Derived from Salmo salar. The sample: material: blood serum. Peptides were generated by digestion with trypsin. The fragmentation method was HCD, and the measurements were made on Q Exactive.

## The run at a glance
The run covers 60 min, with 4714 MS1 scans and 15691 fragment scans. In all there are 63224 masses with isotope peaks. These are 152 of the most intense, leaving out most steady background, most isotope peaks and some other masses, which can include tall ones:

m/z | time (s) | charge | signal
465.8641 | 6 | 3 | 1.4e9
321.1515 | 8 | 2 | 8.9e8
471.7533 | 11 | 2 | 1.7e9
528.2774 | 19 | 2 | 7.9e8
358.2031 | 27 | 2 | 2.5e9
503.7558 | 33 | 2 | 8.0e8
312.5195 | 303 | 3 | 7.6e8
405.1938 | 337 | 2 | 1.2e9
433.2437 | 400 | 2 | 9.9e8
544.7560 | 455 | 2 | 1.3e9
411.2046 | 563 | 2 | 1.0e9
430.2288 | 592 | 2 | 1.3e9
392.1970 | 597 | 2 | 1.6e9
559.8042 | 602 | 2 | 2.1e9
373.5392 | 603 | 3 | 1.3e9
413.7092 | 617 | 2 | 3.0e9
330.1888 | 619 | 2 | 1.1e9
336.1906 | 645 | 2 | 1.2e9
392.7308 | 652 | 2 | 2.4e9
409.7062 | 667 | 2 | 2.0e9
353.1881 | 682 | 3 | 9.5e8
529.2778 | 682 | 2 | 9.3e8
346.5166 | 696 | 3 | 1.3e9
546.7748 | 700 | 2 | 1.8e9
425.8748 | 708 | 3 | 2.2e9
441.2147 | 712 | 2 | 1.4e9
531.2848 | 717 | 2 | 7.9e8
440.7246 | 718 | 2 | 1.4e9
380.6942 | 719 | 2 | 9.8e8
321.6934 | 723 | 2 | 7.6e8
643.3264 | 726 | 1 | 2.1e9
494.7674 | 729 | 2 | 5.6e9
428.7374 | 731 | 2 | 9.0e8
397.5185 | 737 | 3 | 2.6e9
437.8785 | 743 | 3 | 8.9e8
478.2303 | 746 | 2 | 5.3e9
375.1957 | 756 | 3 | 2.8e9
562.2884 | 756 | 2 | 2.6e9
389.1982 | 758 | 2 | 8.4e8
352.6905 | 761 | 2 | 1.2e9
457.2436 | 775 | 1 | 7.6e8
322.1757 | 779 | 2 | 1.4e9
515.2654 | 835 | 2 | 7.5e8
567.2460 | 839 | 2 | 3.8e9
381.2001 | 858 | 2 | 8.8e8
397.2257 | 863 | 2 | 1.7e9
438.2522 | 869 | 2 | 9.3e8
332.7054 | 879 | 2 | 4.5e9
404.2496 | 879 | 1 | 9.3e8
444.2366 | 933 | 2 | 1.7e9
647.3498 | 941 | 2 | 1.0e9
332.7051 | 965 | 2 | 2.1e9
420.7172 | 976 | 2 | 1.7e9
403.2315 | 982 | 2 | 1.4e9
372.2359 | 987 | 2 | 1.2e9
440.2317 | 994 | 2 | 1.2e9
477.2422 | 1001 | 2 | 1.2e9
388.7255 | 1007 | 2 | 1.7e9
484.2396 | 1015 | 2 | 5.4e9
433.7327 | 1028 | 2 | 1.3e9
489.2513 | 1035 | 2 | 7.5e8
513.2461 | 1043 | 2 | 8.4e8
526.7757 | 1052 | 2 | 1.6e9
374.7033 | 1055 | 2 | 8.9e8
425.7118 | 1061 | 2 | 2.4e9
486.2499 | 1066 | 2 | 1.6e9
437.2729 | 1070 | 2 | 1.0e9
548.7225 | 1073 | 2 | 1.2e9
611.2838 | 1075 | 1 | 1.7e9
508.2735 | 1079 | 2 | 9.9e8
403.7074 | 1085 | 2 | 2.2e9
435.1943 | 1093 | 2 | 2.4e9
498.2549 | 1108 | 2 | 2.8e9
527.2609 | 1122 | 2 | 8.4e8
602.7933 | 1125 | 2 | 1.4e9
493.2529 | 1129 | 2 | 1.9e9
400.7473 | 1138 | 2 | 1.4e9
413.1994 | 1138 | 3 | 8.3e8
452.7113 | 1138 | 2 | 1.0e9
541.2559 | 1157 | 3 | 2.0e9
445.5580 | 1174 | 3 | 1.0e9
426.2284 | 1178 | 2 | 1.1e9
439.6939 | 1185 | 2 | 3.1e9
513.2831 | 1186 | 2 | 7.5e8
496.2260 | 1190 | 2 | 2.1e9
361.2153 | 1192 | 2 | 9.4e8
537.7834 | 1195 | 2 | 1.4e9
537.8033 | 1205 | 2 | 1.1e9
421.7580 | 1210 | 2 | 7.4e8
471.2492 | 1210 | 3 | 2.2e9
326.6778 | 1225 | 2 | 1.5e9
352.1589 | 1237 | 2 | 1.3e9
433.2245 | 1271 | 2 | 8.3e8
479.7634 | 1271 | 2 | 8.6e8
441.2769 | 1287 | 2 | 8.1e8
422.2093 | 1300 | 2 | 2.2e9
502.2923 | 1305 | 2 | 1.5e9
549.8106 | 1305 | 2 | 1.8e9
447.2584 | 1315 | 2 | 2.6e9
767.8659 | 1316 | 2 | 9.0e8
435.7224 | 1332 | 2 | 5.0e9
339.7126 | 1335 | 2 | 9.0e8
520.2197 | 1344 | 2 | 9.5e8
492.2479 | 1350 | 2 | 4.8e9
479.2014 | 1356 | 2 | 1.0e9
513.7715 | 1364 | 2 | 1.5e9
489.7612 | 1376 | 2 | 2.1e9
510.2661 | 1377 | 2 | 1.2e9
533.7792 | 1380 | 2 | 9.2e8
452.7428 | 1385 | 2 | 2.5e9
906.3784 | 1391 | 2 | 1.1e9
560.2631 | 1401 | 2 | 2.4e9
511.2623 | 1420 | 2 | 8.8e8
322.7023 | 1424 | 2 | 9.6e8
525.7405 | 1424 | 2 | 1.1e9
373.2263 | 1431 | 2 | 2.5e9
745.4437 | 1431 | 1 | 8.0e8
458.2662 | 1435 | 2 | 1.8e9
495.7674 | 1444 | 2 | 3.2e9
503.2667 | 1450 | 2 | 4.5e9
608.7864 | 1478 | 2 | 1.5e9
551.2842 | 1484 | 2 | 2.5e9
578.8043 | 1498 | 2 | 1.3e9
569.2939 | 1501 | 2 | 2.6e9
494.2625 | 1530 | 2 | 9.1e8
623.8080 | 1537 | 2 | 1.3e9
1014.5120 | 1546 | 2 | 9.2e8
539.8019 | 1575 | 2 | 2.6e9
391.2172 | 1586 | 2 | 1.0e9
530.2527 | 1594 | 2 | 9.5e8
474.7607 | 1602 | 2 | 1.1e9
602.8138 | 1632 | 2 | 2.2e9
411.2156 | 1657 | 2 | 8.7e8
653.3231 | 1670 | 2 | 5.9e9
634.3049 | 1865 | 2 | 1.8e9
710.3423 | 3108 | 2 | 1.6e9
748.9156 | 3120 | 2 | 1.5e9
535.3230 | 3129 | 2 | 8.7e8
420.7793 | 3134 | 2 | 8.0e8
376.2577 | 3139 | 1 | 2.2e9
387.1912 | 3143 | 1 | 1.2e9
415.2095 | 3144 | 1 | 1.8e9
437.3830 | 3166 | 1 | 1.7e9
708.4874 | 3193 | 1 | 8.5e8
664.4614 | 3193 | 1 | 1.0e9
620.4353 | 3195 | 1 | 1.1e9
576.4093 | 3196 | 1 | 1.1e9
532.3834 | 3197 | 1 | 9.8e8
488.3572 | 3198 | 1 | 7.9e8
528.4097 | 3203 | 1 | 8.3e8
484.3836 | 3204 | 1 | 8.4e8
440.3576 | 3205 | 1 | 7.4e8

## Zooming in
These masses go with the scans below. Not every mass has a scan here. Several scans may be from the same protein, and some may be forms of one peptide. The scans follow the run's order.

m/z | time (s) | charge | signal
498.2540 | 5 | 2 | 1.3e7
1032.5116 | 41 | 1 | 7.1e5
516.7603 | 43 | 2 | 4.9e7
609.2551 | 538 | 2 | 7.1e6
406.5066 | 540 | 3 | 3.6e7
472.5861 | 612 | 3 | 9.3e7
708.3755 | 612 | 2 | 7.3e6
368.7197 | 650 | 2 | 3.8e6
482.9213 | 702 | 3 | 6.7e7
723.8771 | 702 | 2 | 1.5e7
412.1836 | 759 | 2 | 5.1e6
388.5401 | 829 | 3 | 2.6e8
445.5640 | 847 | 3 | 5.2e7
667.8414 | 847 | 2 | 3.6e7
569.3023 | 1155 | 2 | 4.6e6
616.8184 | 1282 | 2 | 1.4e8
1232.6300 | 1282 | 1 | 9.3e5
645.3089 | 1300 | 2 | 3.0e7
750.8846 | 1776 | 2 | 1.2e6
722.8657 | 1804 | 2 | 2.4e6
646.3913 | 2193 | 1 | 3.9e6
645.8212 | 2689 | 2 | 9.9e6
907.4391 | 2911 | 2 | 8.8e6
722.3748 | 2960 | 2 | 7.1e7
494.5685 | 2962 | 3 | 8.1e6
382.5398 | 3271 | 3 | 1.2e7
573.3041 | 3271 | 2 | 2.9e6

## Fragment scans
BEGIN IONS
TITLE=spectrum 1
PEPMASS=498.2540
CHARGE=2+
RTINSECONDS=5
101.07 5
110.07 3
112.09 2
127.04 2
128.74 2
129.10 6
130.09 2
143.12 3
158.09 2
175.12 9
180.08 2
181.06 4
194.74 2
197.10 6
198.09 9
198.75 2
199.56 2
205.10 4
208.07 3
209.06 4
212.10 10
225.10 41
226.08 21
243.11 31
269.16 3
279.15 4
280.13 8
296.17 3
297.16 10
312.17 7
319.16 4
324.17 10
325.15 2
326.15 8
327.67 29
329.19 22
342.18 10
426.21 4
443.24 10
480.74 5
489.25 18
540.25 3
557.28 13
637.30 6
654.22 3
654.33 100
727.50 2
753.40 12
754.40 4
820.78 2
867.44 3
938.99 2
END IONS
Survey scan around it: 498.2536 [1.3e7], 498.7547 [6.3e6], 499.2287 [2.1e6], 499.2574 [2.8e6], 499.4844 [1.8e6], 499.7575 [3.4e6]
Putative peptide: QNVPNNPGR
Estimated confidence: 0.99
From: Leucine-rich repeat-containing protein DDB_G0290503 isoform X1 (LOC106569441, A0ABM3CUI0)
Peaks accounted for:
101.07: a1
112.09: Imm-R-NH3
158.09: y1-NH3
175.12: y1
212.10: internal PN
225.10: b2-H2O
226.08: b2-NH3
243.11: b2
279.15: y5(2+)
312.17: y3-NH3
319.16: y6-NH3(2+)
324.17: b3-H2O
325.15: b3-NH3
326.15: internal PNN
327.67: y6(2+)
329.19: y3
342.18: b3
426.21: y4-NH3
443.24: y4
489.25: precursor-H2O(2+)
540.25: y5-NH3
557.28: y5
637.30: y6-NH3
654.33: y6
753.40: y7
867.44: y8

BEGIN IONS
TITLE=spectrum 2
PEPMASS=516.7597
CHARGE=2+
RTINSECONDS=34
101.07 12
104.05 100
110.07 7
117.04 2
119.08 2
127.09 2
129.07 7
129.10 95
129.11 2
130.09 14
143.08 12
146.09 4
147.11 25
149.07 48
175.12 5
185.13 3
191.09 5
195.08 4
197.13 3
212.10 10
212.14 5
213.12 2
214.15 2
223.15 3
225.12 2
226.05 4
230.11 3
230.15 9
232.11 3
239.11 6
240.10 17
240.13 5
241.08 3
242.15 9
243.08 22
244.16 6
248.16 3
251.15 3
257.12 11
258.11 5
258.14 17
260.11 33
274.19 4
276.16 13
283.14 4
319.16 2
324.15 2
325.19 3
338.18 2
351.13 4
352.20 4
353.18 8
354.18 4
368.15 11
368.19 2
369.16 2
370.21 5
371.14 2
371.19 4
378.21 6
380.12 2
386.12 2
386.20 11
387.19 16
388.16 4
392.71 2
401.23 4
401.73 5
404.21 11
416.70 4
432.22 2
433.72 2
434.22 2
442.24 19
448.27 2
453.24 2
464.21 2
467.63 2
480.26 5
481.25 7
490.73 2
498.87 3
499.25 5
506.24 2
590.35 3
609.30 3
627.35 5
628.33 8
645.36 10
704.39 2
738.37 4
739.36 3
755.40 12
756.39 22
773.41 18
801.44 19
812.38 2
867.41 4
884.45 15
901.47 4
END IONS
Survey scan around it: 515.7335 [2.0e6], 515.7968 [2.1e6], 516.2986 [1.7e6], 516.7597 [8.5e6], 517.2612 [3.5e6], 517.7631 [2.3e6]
Putative peptide: MQQQLQEK
Estimated confidence: 0.99
From: Leucine-rich repeat-containing protein DDB_G0290503 isoform X1 (LOC106569441, A0ABM3CUI0)
Peaks accounted for:
101.07: Imm-Q
104.05: Imm-M
129.10: y1-H2O
130.09: y1-NH3
147.11: y1
214.15: internal QL-CO
230.11: internal QE-CO
232.11: a2
240.10: internal QE-H2O
242.15: internal QL
243.08: b2-NH3
257.12: internal QQ
258.11: internal QE
258.14: y2-H2O
260.11: b2
276.16: y2
353.18: internal LQE-H2O
371.14: b3-NH3
371.19: internal LQE
378.21: y6-H2O(2+)
386.20: y3-H2O
387.19: y3-NH3
404.21: y3
442.24: y7-H2O(2+)
627.35: y5-H2O
628.33: y5-NH3
645.36: y5
739.36: b6-H2O
755.40: y6-H2O
756.39: y6-NH3
773.41: y6
884.45: y7-NH3
901.47: y7

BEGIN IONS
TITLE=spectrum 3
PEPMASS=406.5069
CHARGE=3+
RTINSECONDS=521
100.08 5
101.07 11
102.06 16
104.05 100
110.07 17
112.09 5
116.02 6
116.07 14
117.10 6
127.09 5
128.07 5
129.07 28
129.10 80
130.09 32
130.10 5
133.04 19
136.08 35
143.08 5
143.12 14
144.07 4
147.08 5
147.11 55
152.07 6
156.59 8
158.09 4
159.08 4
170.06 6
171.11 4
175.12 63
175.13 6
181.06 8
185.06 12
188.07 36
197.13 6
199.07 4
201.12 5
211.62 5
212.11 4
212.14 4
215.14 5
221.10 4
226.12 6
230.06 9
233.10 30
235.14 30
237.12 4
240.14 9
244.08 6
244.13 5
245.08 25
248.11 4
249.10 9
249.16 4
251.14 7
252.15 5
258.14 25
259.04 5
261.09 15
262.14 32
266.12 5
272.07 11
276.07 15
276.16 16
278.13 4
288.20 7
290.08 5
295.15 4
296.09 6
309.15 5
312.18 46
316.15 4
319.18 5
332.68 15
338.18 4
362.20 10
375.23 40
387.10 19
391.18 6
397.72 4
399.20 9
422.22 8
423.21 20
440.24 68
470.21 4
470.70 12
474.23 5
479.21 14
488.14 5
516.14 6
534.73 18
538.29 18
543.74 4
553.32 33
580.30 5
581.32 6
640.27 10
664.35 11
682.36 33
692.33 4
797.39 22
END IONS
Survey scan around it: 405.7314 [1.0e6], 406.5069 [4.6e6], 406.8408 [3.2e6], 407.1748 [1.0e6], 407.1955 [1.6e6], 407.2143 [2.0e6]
Putative peptide: MEC[Carbamidomethyl]DEIQHR
Estimated confidence: 0.99
From: Leucine-rich repeat-containing protein DDB_G0290503 isoform X1 (LOC106569441, A0ABM3CUI0)
Peaks accounted for:
101.07: Imm-Q
102.06: Imm-E
104.05: Imm-M
110.07: Imm-H
112.09: Imm-R-NH3
133.04: Imm-C(cam)
156.59: y2(2+)
158.09: y1-NH3
175.12: y1
212.11: y3-NH3(2+)
233.10: a2
261.09: b2
295.15: y2-NH3
312.18: y2
332.68: y5-H2O(2+)
399.20: y6(2+)
422.22: y3-H2O
423.21: y3-NH3
440.24: y3
470.21: y7-H2O(2+)
470.70: y7-NH3(2+)
479.21: y7(2+)
534.73: y8-H2O(2+)
543.74: y8(2+)
553.32: y4
682.36: y5
797.39: y6

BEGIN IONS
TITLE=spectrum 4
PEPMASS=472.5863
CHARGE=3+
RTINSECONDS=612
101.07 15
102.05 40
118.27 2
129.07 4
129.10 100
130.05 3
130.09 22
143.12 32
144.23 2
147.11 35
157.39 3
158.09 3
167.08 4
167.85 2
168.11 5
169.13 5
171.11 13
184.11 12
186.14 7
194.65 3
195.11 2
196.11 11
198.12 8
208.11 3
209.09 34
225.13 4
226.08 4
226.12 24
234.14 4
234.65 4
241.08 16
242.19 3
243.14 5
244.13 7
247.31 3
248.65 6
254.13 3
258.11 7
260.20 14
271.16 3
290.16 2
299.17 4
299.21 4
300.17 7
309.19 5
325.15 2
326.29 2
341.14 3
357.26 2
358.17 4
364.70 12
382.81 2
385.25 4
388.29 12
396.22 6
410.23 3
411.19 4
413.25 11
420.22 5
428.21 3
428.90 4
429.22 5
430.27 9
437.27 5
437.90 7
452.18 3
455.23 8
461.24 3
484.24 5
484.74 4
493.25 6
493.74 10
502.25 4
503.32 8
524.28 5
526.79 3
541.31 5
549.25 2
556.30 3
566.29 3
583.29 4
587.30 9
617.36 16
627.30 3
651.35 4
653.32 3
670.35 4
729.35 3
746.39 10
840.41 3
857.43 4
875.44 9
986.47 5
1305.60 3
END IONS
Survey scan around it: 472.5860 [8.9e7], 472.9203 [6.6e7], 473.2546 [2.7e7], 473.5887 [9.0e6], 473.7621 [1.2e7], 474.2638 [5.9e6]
Putative peptide: NKGLQEENDKLK
Estimated confidence: 0.99
From: Leucine-rich repeat-containing protein DDB_G0290503 isoform X1 (LOC106569441, A0ABM3CUI0)
Peaks accounted for:
101.07: Imm-Q
102.05: Imm-E
129.10: y1-H2O
130.09: y1-NH3
147.11: y1
186.14: y3-NH3(2+)
194.65: y3(2+)
198.12: b4-H2O(2+)
225.13: b2-H2O
226.12: b2-NH3
242.19: y2-H2O
243.14: b2
260.20: y2
271.16: b5(2+)
299.17: internal GLQ
299.21: internal KGL
300.17: b3
309.19: y5(2+)
358.17: internal NDK
364.70: y6-H2O(2+)
385.25: a4
388.29: y3
396.22: b4-NH3
413.25: b4
428.21: internal GLQE
429.22: y7-H2O(2+)
493.25: y8-H2O(2+)
493.74: y8-NH3(2+)
502.25: y8(2+)
503.32: y4
524.28: b5-NH3
541.31: b5
587.30: y10(2+)
617.36: y5
651.35: y11(2+)
653.32: b6-NH3
670.35: b6
746.39: y6
857.43: y7-H2O
875.44: y7
986.47: y8-NH3

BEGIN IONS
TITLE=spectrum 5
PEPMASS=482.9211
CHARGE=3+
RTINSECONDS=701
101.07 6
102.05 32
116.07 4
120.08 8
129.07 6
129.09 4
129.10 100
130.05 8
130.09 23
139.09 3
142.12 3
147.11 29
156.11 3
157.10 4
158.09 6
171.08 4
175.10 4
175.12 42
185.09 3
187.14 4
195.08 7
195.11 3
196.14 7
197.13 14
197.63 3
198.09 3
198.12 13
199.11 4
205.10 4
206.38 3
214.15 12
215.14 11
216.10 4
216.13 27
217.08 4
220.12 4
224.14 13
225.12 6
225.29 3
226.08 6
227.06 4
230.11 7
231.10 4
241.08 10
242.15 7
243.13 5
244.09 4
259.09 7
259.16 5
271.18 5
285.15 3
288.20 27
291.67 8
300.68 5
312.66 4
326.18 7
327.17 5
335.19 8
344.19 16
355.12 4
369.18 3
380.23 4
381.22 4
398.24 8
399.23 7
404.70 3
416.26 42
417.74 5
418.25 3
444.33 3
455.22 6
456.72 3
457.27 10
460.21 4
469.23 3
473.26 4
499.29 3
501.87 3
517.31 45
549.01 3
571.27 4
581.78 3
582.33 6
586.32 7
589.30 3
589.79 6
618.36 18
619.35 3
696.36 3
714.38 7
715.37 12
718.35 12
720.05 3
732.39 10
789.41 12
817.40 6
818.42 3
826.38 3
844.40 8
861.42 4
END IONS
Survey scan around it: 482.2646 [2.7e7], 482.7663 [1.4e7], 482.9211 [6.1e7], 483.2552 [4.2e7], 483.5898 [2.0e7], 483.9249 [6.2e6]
Putative peptide: SKQLEENTTQLR
Estimated confidence: 0.99
From: Leucine-rich repeat-containing protein DDB_G0290503 isoform X1 (LOC106569441, A0ABM3CUI0)
Peaks accounted for:
101.07: Imm-Q
102.05: Imm-E
158.09: y1-NH3
175.12: y1
198.12: b2-H2O
199.11: b2-NH3
216.13: b2
259.16: y4(2+)
271.18: y2-NH3
288.20: y2
300.68: y5-H2O(2+)
326.18: b3-H2O
327.17: b3-NH3
344.19: b3
399.23: y3-NH3
416.26: y3
456.72: b8-H2O(2+)
457.27: b4
499.29: y4-H2O
517.31: y4
571.27: b10-H2O(2+)
586.32: b5
618.36: y5
714.38: y6-H2O
732.39: y6
844.40: y7-NH3

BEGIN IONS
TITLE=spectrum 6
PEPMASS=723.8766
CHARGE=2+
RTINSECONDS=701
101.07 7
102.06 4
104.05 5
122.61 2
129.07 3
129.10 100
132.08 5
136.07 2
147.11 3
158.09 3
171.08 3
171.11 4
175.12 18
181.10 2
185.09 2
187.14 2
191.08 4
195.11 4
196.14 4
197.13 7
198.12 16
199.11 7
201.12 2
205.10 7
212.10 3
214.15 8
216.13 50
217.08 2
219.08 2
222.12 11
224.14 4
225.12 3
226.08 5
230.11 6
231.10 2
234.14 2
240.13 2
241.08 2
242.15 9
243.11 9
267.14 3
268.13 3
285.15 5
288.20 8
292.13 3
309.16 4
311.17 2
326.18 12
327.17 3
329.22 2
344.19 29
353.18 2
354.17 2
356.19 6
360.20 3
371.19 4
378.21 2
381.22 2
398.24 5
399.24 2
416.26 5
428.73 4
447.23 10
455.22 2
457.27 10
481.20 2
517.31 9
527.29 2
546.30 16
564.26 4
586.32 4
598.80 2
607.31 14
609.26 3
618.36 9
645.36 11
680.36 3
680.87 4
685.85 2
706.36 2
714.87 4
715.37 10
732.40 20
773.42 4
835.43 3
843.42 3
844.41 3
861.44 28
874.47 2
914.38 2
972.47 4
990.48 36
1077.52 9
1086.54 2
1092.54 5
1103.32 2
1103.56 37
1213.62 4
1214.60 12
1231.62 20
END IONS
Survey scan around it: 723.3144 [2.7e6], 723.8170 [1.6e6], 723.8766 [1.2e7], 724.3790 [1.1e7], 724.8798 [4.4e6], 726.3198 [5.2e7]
Same neutral mass as scan 5, in a different charge state and at about the same time. The peaks in common include that scan's b4, b5, y1, y2, y3, y4, y5 and y6.
Putative peptide: SKQLEENTTQLR
Estimated confidence: 0.90
From: Leucine-rich repeat-containing protein DDB_G0290503 isoform X1 (LOC106569441, A0ABM3CUI0)
Peaks accounted for:
101.07: Imm-Q
102.06: Imm-E
158.09: y1-NH3
175.12: y1
198.12: b2-H2O
199.11: b2-NH3
212.10: internal TQ-H2O
214.15: internal QL-CO
216.13: b2
230.11: internal TQ
242.15: internal QL
288.20: y2
326.18: b3-H2O
327.17: b3-NH3
344.19: b3
353.18: internal QLE-H2O
371.19: internal QLE
399.24: y3-NH3
416.26: y3
457.27: b4
517.31: y4
586.32: b5
607.31: y10-H2O(2+)
618.36: y5
680.36: y11(2+)
680.87: y11(2+) 13C
714.87: precursor-H2O(2+)
715.37: b6
732.40: y6
843.42: y7-H2O
844.41: y7-NH3
861.44: y7
972.47: y8-H2O
990.48: y8
1086.54: y9-NH3
1103.56: y9
1213.62: y10-H2O
1214.60: y10-NH3
1231.62: y10

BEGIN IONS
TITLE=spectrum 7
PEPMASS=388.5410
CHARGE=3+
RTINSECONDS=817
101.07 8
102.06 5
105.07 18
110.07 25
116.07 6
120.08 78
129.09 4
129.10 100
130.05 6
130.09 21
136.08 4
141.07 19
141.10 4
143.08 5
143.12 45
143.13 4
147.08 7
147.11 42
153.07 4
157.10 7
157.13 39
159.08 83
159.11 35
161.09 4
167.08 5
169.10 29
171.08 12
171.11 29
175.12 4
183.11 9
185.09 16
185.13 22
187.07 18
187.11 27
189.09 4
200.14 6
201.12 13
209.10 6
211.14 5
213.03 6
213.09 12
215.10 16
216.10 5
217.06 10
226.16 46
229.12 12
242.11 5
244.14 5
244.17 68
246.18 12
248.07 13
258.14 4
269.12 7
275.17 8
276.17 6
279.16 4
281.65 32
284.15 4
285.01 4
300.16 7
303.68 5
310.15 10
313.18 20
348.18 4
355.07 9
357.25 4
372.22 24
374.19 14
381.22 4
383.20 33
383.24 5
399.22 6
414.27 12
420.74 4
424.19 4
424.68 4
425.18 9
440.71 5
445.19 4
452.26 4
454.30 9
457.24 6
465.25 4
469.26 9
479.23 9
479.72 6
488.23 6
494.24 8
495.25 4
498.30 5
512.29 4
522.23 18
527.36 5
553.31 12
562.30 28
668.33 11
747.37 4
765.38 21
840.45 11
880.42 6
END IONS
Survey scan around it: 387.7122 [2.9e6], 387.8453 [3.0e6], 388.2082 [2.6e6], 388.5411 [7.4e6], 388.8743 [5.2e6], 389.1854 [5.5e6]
Putative peptide: VALDPDTAHPK
Estimated confidence: 0.99
From: Leucine-rich repeat-containing protein DDB_G0290503 isoform X1 (LOC106569441, A0ABM3CUI0)
Peaks accounted for:
110.07: Imm-H
129.10: y1-H2O
130.09: y1-NH3
143.12: a2
147.11: y1
171.11: b2
226.16: y2-H2O
244.17: y2
300.16: internal ALD
310.15: internal TAH
374.19: y7-H2O(2+)
381.22: y3
383.20: y7(2+)
399.22: b4
425.18: internal DTAH
440.71: y8(2+)
452.26: y4
522.23: internal PDTAH
553.31: y5
668.33: y6
747.37: y7-H2O
765.38: y7
880.42: y8

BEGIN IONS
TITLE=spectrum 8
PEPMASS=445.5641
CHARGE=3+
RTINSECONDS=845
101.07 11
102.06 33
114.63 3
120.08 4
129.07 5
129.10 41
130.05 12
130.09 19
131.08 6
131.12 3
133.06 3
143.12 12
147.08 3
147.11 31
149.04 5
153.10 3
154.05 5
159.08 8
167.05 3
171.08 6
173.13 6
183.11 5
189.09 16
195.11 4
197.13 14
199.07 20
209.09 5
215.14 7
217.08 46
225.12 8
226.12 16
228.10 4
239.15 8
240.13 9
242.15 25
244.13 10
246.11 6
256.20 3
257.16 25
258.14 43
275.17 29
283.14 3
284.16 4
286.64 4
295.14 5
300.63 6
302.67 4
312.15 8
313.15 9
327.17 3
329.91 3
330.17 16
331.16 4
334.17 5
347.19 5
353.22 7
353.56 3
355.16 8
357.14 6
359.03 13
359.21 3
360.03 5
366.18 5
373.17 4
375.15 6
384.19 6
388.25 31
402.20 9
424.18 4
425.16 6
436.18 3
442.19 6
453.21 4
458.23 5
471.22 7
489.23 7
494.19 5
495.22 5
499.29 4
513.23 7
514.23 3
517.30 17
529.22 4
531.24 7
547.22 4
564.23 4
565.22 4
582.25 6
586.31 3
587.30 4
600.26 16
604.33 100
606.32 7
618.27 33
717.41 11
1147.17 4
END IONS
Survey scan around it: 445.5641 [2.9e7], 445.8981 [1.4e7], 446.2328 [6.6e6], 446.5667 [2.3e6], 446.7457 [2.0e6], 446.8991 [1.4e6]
Putative peptide: DKSASEISEIQK
Estimated confidence: 0.99
From: Leucine-rich repeat-containing protein DDB_G0290503 isoform X1 (LOC106569441, A0ABM3CUI0)
Peaks accounted for:
101.07: Imm-Q
102.06: Imm-E
129.10: y1-H2O
130.09: y1-NH3
131.08: internal SA-CO
147.11: y1
159.08: internal SA
189.09: internal SE-CO
199.07: internal SE-H2O
217.08: internal SE
226.12: b2-H2O
228.10: internal SAS-H2O
242.15: internal IQ
244.13: b2
246.11: internal SAS
257.16: y2-H2O
258.14: y2-NH3
275.17: y2
300.63: b6-H2O(2+)
302.67: y5(2+)
312.15: internal SEI-H2O
313.15: b3-H2O
330.17: internal SEI
331.16: b3
359.21: y6(2+)
366.18: b7(2+)
375.15: internal SASE
384.19: b4-H2O
388.25: y3
402.20: b4
471.22: b5-H2O
489.23: b5
499.29: y4-H2O
517.30: y4
586.31: y5-H2O
587.30: y5-NH3
600.26: b6-H2O
604.33: y5
618.27: b6
717.41: y6

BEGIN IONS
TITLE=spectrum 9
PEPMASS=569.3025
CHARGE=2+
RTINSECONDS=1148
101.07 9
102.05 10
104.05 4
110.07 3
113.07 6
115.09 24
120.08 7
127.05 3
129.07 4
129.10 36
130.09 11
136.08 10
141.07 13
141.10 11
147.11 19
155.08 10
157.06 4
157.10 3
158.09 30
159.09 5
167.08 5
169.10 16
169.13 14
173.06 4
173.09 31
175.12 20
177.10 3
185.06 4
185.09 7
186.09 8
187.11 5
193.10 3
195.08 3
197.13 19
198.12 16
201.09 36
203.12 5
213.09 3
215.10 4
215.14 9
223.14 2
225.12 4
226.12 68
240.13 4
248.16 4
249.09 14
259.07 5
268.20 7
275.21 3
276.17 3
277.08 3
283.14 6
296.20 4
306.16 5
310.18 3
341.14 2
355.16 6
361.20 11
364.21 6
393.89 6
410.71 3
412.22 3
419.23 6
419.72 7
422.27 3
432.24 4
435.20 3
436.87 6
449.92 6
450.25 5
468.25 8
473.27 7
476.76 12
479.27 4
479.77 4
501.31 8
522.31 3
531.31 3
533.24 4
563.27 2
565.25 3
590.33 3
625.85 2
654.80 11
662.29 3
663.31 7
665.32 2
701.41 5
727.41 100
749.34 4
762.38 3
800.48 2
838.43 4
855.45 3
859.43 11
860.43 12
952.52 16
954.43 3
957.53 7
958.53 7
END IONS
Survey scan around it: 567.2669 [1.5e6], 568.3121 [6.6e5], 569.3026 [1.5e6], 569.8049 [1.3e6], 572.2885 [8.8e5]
Putative peptide: NAPQPENVLR
Estimated confidence: 0.98
From: Leucine-rich repeat-containing protein DDB_G0290503 isoform X1 (LOC106569441, A0ABM3CUI0)
Peaks accounted for:
101.07: Imm-Q
102.05: Imm-E
158.09: a2
175.12: y1
186.09: b2
283.14: b3
341.14: internal PEN
355.16: internal QPE
364.21: y6(2+)
419.23: y7-H2O(2+)
419.72: y7-NH3(2+)
468.25: y8-NH3(2+)
476.76: y8(2+)
501.31: y4
727.41: y6
838.43: y7-NH3
855.45: y7
952.52: y8

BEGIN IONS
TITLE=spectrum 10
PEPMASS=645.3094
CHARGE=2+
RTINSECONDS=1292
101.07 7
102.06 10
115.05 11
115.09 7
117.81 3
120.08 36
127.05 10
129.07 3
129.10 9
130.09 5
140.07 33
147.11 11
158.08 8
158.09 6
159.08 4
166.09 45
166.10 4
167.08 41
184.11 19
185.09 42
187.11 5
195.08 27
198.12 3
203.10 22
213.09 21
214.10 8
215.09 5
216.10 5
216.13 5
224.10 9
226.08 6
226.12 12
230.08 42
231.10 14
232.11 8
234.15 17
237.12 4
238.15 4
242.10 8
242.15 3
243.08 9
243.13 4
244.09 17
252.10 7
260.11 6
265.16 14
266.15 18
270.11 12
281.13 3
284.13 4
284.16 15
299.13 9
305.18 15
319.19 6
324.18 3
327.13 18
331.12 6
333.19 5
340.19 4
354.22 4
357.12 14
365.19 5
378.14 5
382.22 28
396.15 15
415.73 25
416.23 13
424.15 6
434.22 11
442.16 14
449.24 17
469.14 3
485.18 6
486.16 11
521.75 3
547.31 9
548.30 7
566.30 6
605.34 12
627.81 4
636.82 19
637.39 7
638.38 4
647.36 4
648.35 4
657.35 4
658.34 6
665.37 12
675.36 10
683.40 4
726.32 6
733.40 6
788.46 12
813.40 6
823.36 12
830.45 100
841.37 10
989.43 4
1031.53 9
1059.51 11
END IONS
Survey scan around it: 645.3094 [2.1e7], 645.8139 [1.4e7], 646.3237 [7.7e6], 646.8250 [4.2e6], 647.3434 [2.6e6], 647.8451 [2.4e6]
Putative peptide: [Gln->pyro-Glu]-QM[Oxidation]NEIQIEASK
Estimated confidence: 0.90
From: Leucine-rich repeat-containing protein DDB_G0290503 isoform X1 (LOC106569441, A0ABM3CUI0)
Peaks accounted for:
101.07: Imm-Q
102.06: Imm-E
129.10: y1-H2O
130.09: y1-NH3
147.11: y1
195.08: b2-CH4SO
216.13: y2-H2O
234.15: y2
305.18: y3
434.22: y4
547.31: y5
657.35: y6-H2O
658.34: y6-NH3
675.36: y6
1031.53: y9

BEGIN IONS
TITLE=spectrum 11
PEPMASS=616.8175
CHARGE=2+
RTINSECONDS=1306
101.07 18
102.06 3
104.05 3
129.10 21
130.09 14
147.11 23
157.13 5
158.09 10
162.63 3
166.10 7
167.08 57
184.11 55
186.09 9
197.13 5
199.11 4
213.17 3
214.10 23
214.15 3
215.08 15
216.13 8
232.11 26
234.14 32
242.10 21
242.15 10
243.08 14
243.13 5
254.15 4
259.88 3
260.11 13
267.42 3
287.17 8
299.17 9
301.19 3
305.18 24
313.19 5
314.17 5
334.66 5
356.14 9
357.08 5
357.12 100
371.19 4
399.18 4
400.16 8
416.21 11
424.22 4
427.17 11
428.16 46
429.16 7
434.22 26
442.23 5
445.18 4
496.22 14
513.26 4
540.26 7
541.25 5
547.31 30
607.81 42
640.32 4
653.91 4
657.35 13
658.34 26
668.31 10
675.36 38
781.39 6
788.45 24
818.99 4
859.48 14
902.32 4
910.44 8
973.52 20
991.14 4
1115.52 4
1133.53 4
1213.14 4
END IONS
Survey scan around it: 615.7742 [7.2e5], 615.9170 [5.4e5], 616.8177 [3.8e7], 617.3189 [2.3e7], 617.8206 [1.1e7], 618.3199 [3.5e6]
Putative peptide: QMNAIQIEASK
Estimated confidence: 0.99
From: Leucine-rich repeat-containing protein DDB_G0290503 isoform X1 (LOC106569441, A0ABM3CUI0)
Peaks accounted for:
101.07: a1
102.06: Imm-E
104.05: Imm-M
129.10: y1-H2O
130.09: y1-NH3
147.11: y1
158.09: internal NA-CO
186.09: internal NA
214.15: internal IQ-CO
216.13: y2-H2O
232.11: a2
234.14: y2
242.10: b2-H2O
242.15: internal IQ
243.08: b2-NH3
243.13: internal IE
260.11: b2
287.17: y3-H2O
299.17: internal NAI
305.18: y3
313.19: internal AIQ
314.17: internal IEA
356.14: b3-H2O
357.12: b3-NH3
371.19: internal QIE
416.21: y4-H2O
427.17: b4-H2O
428.16: b4-NH3
434.22: y4
442.23: internal QIEA
445.18: b4
540.26: b5-H2O
541.25: b5-NH3
547.31: y5
607.81: precursor-H2O(2+)
657.35: y6-H2O
658.34: y6-NH3
668.31: b6-H2O
675.36: y6
781.39: b7-H2O
788.45: y7
859.48: y8
910.44: b8-H2O
973.52: y9

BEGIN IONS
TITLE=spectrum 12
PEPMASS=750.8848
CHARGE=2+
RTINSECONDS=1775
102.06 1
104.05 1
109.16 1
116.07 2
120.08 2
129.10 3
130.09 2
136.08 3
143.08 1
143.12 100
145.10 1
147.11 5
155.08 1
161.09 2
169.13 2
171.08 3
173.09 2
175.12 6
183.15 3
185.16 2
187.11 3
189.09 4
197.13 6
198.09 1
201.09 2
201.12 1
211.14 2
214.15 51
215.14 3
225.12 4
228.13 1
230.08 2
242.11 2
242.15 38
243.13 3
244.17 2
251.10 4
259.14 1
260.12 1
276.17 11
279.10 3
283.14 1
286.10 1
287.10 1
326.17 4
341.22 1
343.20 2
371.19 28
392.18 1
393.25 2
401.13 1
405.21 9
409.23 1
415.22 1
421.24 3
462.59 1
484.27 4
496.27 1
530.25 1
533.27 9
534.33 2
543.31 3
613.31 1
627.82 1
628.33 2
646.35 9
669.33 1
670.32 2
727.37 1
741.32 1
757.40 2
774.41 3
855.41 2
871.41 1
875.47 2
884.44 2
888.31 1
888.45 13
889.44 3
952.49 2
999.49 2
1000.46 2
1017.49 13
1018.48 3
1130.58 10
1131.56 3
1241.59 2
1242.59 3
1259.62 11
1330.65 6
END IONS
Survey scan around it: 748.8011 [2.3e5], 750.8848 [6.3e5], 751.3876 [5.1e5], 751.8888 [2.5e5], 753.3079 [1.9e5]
Putative peptide: [Carbamidomethyl]-IAELENQLQETR
Estimated confidence: 0.85
From: Leucine-rich repeat-containing protein DDB_G0290503 isoform X1 (LOC106569441, A0ABM3CUI0)
Peaks accounted for:
102.06: Imm-E
143.12: a1
173.09: internal AE-CO
175.12: y1
201.09: internal AE
214.15: a2
215.14: internal EL-CO
225.12: internal EL-H2O
242.15: b2
243.13: internal EL
259.14: y2-NH3
276.17: y2
343.20: a3
371.19: b3
405.21: y3
484.27: b4
533.27: y4
613.31: b5
646.35: y5
727.37: b6
774.41: y6
855.41: b7
888.45: y7
999.49: y8-H2O
1000.46: y8-NH3
1017.49: y8
1130.58: y9
1242.59: y10-NH3
1259.62: y10
1330.65: y11

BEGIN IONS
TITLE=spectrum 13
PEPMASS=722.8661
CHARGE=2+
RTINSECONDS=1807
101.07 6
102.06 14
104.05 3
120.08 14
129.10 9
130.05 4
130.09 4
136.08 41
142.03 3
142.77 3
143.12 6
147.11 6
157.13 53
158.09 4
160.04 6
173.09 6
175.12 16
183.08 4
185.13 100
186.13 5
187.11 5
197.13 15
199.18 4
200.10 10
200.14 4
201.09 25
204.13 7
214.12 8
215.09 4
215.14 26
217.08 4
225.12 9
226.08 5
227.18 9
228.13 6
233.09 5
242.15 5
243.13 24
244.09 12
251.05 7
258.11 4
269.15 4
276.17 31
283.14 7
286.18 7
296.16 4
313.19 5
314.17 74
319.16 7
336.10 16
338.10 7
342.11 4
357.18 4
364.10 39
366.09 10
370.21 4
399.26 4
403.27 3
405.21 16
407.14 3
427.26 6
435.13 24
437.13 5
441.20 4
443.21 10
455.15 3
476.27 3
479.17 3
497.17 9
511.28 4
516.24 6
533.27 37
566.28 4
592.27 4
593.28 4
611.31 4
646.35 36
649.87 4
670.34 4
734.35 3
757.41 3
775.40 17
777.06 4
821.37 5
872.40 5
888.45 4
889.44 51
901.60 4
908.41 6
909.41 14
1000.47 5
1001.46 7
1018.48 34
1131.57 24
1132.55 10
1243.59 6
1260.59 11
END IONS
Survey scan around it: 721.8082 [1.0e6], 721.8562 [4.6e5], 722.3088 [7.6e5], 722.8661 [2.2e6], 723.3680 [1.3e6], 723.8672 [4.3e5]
Relative to scan 12, the neutral mass is about 56.04 Da lighter. Recurring here: scan 12's y1, y2, y3, y4 and y5.
Putative peptide: IAELENQ[Deamidated]LQETR
Estimated confidence: 0.99
From: Leucine-rich repeat-containing protein DDB_G0290503 isoform X1 (LOC106569441, A0ABM3CUI0)
Peaks accounted for:
101.07: Imm-Q
102.06: Imm-E
157.13: a2
158.09: y1-NH3
173.09: internal AE-CO
175.12: y1
183.08: internal AE-H2O
185.13: b2
201.09: internal AE
215.14: internal EL-CO
225.12: internal EL-H2O
226.08: internal EN-H2O
242.15: internal LQ
243.13: internal EL
244.09: internal EN
258.11: internal QE
276.17: y2
286.18: a3
296.16: b3-H2O
314.17: b3
357.18: internal LEN
399.26: a4
405.21: y3
427.26: b4
443.21: internal AELE
516.24: y4-NH3
533.27: y4
646.35: y5
670.34: b6
775.40: y6
872.40: y7-NH3
889.44: y7
1000.47: y8-H2O
1001.46: y8-NH3
1018.48: y8
1131.57: y9
1243.59: y10-NH3
1260.59: y10

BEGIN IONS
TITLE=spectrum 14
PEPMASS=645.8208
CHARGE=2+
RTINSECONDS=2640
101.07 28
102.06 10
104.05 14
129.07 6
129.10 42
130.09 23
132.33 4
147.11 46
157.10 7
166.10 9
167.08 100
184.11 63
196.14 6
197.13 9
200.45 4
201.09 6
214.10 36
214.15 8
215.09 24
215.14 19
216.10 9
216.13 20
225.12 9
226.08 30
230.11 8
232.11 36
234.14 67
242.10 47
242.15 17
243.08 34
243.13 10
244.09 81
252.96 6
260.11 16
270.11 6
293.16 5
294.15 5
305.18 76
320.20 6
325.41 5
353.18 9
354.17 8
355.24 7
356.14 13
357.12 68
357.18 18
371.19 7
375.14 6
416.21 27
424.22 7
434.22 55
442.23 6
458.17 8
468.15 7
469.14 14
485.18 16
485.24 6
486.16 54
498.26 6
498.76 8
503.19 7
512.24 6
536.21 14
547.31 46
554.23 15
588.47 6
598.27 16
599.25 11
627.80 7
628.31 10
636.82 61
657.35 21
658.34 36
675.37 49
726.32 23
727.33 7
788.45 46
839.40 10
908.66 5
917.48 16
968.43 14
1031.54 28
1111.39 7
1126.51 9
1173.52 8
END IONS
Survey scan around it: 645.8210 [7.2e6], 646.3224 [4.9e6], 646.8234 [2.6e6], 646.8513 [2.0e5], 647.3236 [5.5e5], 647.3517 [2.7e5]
Relative to scan 10, the neutral mass is about 1.02 Da heavier. Recurring here: that scan's y1, y2, y3, y4, y5, y6 and y9.
Putative peptide: QMNEIQIEASK
Estimated confidence: 0.99
From: Leucine-rich repeat-containing protein DDB_G0290503 isoform X1 (LOC106569441, A0ABM3CUI0)
Peaks accounted for:
101.07: a1
102.06: Imm-E
104.05: Imm-M
129.10: y1-H2O
130.09: y1-NH3
147.11: y1
201.09: internal EA
214.15: internal IQ-CO
215.14: internal EI-CO
216.10: internal NE-CO
216.13: y2-H2O
225.12: internal EI-H2O
226.08: internal NE-H2O
232.11: a2
234.14: y2
242.10: b2-H2O
242.15: internal IQ
243.08: b2-NH3
243.13: internal EI
244.09: internal NE
260.11: b2
305.18: y3
353.18: internal EIQ-H2O
355.24: internal IQI
356.14: b3-H2O
357.12: b3-NH3
357.18: internal NEI
371.19: internal EIQ
375.14: internal MNE
416.21: y4-H2O
434.22: y4
442.23: internal QIEA
485.18: b4-H2O
486.16: b4-NH3
503.19: b4
547.31: y5
598.27: b5-H2O
599.25: b5-NH3
636.82: precursor-H2O(2+)
657.35: y6-H2O
658.34: y6-NH3
675.37: y6
726.32: b6-H2O
788.45: y7
839.40: b7-H2O
1031.54: y9
1126.51: b10-H2O

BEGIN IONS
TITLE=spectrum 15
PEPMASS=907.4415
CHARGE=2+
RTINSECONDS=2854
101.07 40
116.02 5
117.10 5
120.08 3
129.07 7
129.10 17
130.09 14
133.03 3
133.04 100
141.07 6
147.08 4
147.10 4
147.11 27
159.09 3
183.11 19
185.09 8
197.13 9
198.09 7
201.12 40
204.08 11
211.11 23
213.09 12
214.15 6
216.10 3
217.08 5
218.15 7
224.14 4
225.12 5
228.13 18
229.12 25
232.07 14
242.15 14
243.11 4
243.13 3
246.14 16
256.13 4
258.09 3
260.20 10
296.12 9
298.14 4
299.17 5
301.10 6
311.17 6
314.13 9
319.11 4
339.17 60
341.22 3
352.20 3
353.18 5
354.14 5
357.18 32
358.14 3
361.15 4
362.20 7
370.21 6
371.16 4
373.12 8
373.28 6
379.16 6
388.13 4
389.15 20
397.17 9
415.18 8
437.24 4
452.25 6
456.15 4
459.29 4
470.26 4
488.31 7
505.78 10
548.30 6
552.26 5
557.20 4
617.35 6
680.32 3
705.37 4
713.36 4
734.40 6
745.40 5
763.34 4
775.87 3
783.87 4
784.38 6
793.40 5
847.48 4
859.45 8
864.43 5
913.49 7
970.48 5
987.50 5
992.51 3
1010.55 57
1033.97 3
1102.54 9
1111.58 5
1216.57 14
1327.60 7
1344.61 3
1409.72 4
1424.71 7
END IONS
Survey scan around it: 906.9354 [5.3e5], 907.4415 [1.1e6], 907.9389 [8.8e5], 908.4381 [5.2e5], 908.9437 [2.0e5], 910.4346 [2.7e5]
Putative peptide: EVQLQNDQNQEDLLK
Estimated confidence: 0.90
From: Leucine-rich repeat-containing protein DDB_G0290503 isoform X1 (LOC106569441, A0ABM3CUI0)
Peaks accounted for:
101.07: Imm-Q
129.10: y1-H2O
130.09: y1-NH3
147.11: y1
201.12: a2
211.11: b2-H2O
229.12: b2
260.20: y2
339.17: b3-H2O
341.22: internal VQL
357.18: b3
358.14: internal QND
370.21: internal QLQ
373.28: y3
452.25: b4-H2O
470.26: b4
488.31: y4
617.35: y5
745.40: y6
784.38: y13-H2O(2+)
793.40: y13(2+)
859.45: y7
970.48: y8-NH3
987.50: y8
1102.54: y9
1216.57: y10
1327.60: y11-NH3
Probable co-eluting peptide: DLC[Carbamidomethyl]PDTTPPIEDQIAK (2+), giving y2 218.15, b3 389.15, y4 459.29, y8 913.49, y9 1010.55

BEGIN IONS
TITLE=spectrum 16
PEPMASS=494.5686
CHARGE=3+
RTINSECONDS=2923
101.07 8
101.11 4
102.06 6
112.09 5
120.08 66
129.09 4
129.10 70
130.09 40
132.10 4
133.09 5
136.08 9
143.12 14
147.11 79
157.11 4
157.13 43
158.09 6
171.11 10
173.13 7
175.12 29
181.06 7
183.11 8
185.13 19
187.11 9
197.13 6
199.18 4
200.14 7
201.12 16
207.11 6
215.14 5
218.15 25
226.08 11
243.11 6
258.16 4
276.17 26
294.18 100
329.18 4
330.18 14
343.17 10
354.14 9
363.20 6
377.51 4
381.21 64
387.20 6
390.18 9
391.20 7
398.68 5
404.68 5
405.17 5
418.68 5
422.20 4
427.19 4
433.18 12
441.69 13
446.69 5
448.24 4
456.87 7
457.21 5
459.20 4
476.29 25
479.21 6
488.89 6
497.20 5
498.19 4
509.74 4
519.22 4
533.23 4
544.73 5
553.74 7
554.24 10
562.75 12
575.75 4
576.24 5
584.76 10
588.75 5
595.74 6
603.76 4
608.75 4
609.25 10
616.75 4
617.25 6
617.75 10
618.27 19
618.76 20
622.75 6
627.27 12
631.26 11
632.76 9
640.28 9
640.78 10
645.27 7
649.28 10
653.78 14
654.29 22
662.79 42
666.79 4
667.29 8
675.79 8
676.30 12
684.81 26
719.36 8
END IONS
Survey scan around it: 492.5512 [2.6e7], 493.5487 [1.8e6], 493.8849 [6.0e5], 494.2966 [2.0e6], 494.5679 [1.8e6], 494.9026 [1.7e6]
Putative peptide: unknown

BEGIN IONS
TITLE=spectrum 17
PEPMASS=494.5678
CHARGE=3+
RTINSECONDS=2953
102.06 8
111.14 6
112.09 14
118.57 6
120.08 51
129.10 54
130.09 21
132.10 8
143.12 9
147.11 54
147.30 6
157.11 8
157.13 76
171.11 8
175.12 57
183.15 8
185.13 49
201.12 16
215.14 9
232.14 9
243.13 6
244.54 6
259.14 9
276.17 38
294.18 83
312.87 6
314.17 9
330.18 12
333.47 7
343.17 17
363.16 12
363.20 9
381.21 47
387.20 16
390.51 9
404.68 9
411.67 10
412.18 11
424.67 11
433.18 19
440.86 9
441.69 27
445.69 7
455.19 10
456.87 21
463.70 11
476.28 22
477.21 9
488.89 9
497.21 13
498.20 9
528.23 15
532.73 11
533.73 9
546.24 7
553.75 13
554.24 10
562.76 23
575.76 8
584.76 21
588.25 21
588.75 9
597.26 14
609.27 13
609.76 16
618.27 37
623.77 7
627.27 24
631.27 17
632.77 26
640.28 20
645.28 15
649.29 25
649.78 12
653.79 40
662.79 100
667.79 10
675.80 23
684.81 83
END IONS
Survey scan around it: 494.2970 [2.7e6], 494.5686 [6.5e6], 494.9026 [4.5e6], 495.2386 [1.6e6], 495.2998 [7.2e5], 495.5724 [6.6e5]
Compared with scan 13, this peptide measures about 36.96 Da heavier. The peaks in common include scan 13's b2, b3, y1 and y2.
Putative peptide: IAELENQLQETR with a calcium ion in place of two protons (+37.947 Da); the site is not settled
Estimated confidence: 0.90
From: Leucine-rich repeat-containing protein DDB_G0290503 isoform X1 (LOC106569441, A0ABM3CUI0)
Peaks accounted for:
102.06: Imm-E
112.09: Imm-R-NH3
157.11: y1-H2O
157.13: a2
175.12: y1
185.13: b2
259.14: y2-NH3
276.17: y2
314.17: b3
455.19: y7-NH3(2+)
456.87: y11(3+)
463.70: y7(2+)
488.89: precursor-NH3(3+)
528.23: y8(2+)
575.76: y9-H2O(2+)
584.76: y9(2+)
640.28: y10-H2O(2+)
649.29: y10(2+)
675.80: y11-H2O(2+)
684.81: y11(2+)

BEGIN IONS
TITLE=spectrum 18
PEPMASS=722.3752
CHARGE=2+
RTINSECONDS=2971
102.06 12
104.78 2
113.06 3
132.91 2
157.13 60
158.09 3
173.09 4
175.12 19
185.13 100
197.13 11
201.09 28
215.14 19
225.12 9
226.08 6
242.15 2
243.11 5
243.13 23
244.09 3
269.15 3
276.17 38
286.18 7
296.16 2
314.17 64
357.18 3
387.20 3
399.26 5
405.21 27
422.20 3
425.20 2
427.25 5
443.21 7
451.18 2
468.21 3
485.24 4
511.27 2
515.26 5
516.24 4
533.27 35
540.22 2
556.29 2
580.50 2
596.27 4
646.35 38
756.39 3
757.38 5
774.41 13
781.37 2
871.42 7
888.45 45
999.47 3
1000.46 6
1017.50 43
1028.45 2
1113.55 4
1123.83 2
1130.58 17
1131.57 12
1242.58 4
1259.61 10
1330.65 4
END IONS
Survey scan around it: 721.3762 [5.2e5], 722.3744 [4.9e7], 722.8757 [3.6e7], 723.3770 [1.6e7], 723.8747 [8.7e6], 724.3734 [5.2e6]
Against scan 12, this peptide measures about 57.02 Da lighter. Recurring here: scan 12's y4, y5, y6, y7, y8, y9, y10 and y11. Moved by the same mass: that scan's b2 to 185.13, b3 to 314.17, b4 to 427.25, b5 to 556.29.
Putative peptide: IAELENQLQETR
Estimated confidence: 0.99
From: Leucine-rich repeat-containing protein DDB_G0290503 isoform X1 (LOC106569441, A0ABM3CUI0)
Peaks accounted for:
102.06: Imm-E
157.13: a2
158.09: y1-NH3
173.09: internal AE-CO
175.12: y1
185.13: b2
201.09: internal AE
215.14: internal EL-CO
225.12: internal EL-H2O
226.08: internal EN-H2O
242.15: internal QL
243.11: internal NQ
243.13: internal EL
244.09: internal EN
276.17: y2
286.18: a3
296.16: b3-H2O
314.17: b3
357.18: internal LEN
387.20: y3-H2O
399.26: a4
405.21: y3
427.25: b4
443.21: internal AELE
485.24: internal LENQ
515.26: y4-H2O
516.24: y4-NH3
533.27: y4
556.29: b5
646.35: y5
757.38: y6-NH3
774.41: y6
781.37: b7-NH3
871.42: y7-NH3
888.45: y7
1000.46: y8-NH3
1017.50: y8
1113.55: y9-NH3
1130.58: y9
1259.61: y10
1330.65: y11

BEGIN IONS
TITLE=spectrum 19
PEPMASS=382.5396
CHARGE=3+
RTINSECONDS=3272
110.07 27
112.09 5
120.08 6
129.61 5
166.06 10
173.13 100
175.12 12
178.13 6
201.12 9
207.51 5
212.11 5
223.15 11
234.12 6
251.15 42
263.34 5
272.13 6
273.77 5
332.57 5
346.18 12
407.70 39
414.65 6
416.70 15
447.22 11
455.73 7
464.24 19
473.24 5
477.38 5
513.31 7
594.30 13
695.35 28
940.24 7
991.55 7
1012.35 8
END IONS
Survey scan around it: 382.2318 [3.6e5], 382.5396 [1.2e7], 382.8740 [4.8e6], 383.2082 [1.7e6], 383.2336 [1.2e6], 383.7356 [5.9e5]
Putative peptide: SLLHTFTGNR
Estimated confidence: 0.99
From: Leucine-rich repeat-containing protein DDB_G0290503 isoform X1 (LOC106569441, A0ABM3CUI0)
Peaks accounted for:
110.07: Imm-H
112.09: Imm-R-NH3
120.08: Imm-F
173.13: a2
175.12: y1
201.12: b2
223.15: internal LH-CO
251.15: internal LH
272.13: y2-NH3
346.18: y3
407.70: y7-H2O(2+)
416.70: y7(2+)
447.22: y4
464.24: y8-H2O(2+)
473.24: y8(2+)
594.30: y5
695.35: y6

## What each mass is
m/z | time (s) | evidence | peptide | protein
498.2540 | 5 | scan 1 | QNVPNNPGR | Leucine-rich repeat-containing protein DDB_G0290503 isoform X1 (A0ABM3CUI0)
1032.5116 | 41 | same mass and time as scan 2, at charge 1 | MQQQLQEK | Leucine-rich repeat-containing protein DDB_G0290503 isoform X1 (A0ABM3CUI0)
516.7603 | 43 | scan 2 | MQQQLQEK | Leucine-rich repeat-containing protein DDB_G0290503 isoform X1 (A0ABM3CUI0)
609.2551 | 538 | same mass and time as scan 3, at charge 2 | MEC[Carbamidomethyl]DEIQHR | Leucine-rich repeat-containing protein DDB_G0290503 isoform X1 (A0ABM3CUI0)
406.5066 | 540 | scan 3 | MEC[Carbamidomethyl]DEIQHR | Leucine-rich repeat-containing protein DDB_G0290503 isoform X1 (A0ABM3CUI0)
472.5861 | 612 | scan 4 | NKGLQEENDKLK | Leucine-rich repeat-containing protein DDB_G0290503 isoform X1 (A0ABM3CUI0)
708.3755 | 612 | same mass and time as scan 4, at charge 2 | NKGLQEENDKLK | Leucine-rich repeat-containing protein DDB_G0290503 isoform X1 (A0ABM3CUI0)
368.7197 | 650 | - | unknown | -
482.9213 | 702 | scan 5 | SKQLEENTTQLR | Leucine-rich repeat-containing protein DDB_G0290503 isoform X1 (A0ABM3CUI0)
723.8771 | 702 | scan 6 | SKQLEENTTQLR | Leucine-rich repeat-containing protein DDB_G0290503 isoform X1 (A0ABM3CUI0)
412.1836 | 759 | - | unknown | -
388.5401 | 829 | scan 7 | VALDPDTAHPK | Leucine-rich repeat-containing protein DDB_G0290503 isoform X1 (A0ABM3CUI0)
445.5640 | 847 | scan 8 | DKSASEISEIQK | Leucine-rich repeat-containing protein DDB_G0290503 isoform X1 (A0ABM3CUI0)
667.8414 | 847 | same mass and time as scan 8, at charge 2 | DKSASEISEIQK | Leucine-rich repeat-containing protein DDB_G0290503 isoform X1 (A0ABM3CUI0)
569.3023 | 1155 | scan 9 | NAPQPENVLR | Leucine-rich repeat-containing protein DDB_G0290503 isoform X1 (A0ABM3CUI0)
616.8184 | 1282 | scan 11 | QMNAIQIEASK | Leucine-rich repeat-containing protein DDB_G0290503 isoform X1 (A0ABM3CUI0)
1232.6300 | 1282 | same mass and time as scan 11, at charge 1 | QMNAIQIEASK | Leucine-rich repeat-containing protein DDB_G0290503 isoform X1 (A0ABM3CUI0)
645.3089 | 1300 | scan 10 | [Gln->pyro-Glu]-QM[Oxidation]NEIQIEASK | Leucine-rich repeat-containing protein DDB_G0290503 isoform X1 (A0ABM3CUI0)
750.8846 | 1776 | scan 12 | [Carbamidomethyl]-IAELENQLQETR | Leucine-rich repeat-containing protein DDB_G0290503 isoform X1 (A0ABM3CUI0)
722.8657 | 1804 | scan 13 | IAELENQ[Deamidated]LQETR | Leucine-rich repeat-containing protein DDB_G0290503 isoform X1 (A0ABM3CUI0)
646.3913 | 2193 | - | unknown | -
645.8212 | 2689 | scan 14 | QMNEIQIEASK | Leucine-rich repeat-containing protein DDB_G0290503 isoform X1 (A0ABM3CUI0)
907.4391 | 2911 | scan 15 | EVQLQNDQNQEDLLK | Leucine-rich repeat-containing protein DDB_G0290503 isoform X1 (A0ABM3CUI0)
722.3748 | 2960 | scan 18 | IAELENQLQETR | Leucine-rich repeat-containing protein DDB_G0290503 isoform X1 (A0ABM3CUI0)
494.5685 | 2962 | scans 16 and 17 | IAELENQLQETR and a calcium ion in place of two protons (+37.947 Da), position not fixed by the fragments | Leucine-rich repeat-containing protein DDB_G0290503 isoform X1 (A0ABM3CUI0)
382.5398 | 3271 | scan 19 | SLLHTFTGNR | Leucine-rich repeat-containing protein DDB_G0290503 isoform X1 (A0ABM3CUI0)
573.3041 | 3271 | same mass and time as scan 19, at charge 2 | SLLHTFTGNR | Leucine-rich repeat-containing protein DDB_G0290503 isoform X1 (A0ABM3CUI0)

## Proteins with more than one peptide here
- Scans 1, 2, 3, 4, 5, 6, 7, 8, 9, 10, 11, 12, 13, 14, 15, 17, 18 and 19: 13 peptides of Leucine-rich repeat-containing protein DDB_G0290503 isoform X1 (LOC106569441, A0ABM3CUI0). These scans cover residues 851-860, 937-948, 1008-1019, 1038-1048, 1359-1369, 2014-2025, 2053-2061, 2064-2086, 2111-2122, 2141-2151, 2168-2176 and 2279-2288 of its 2322 residues.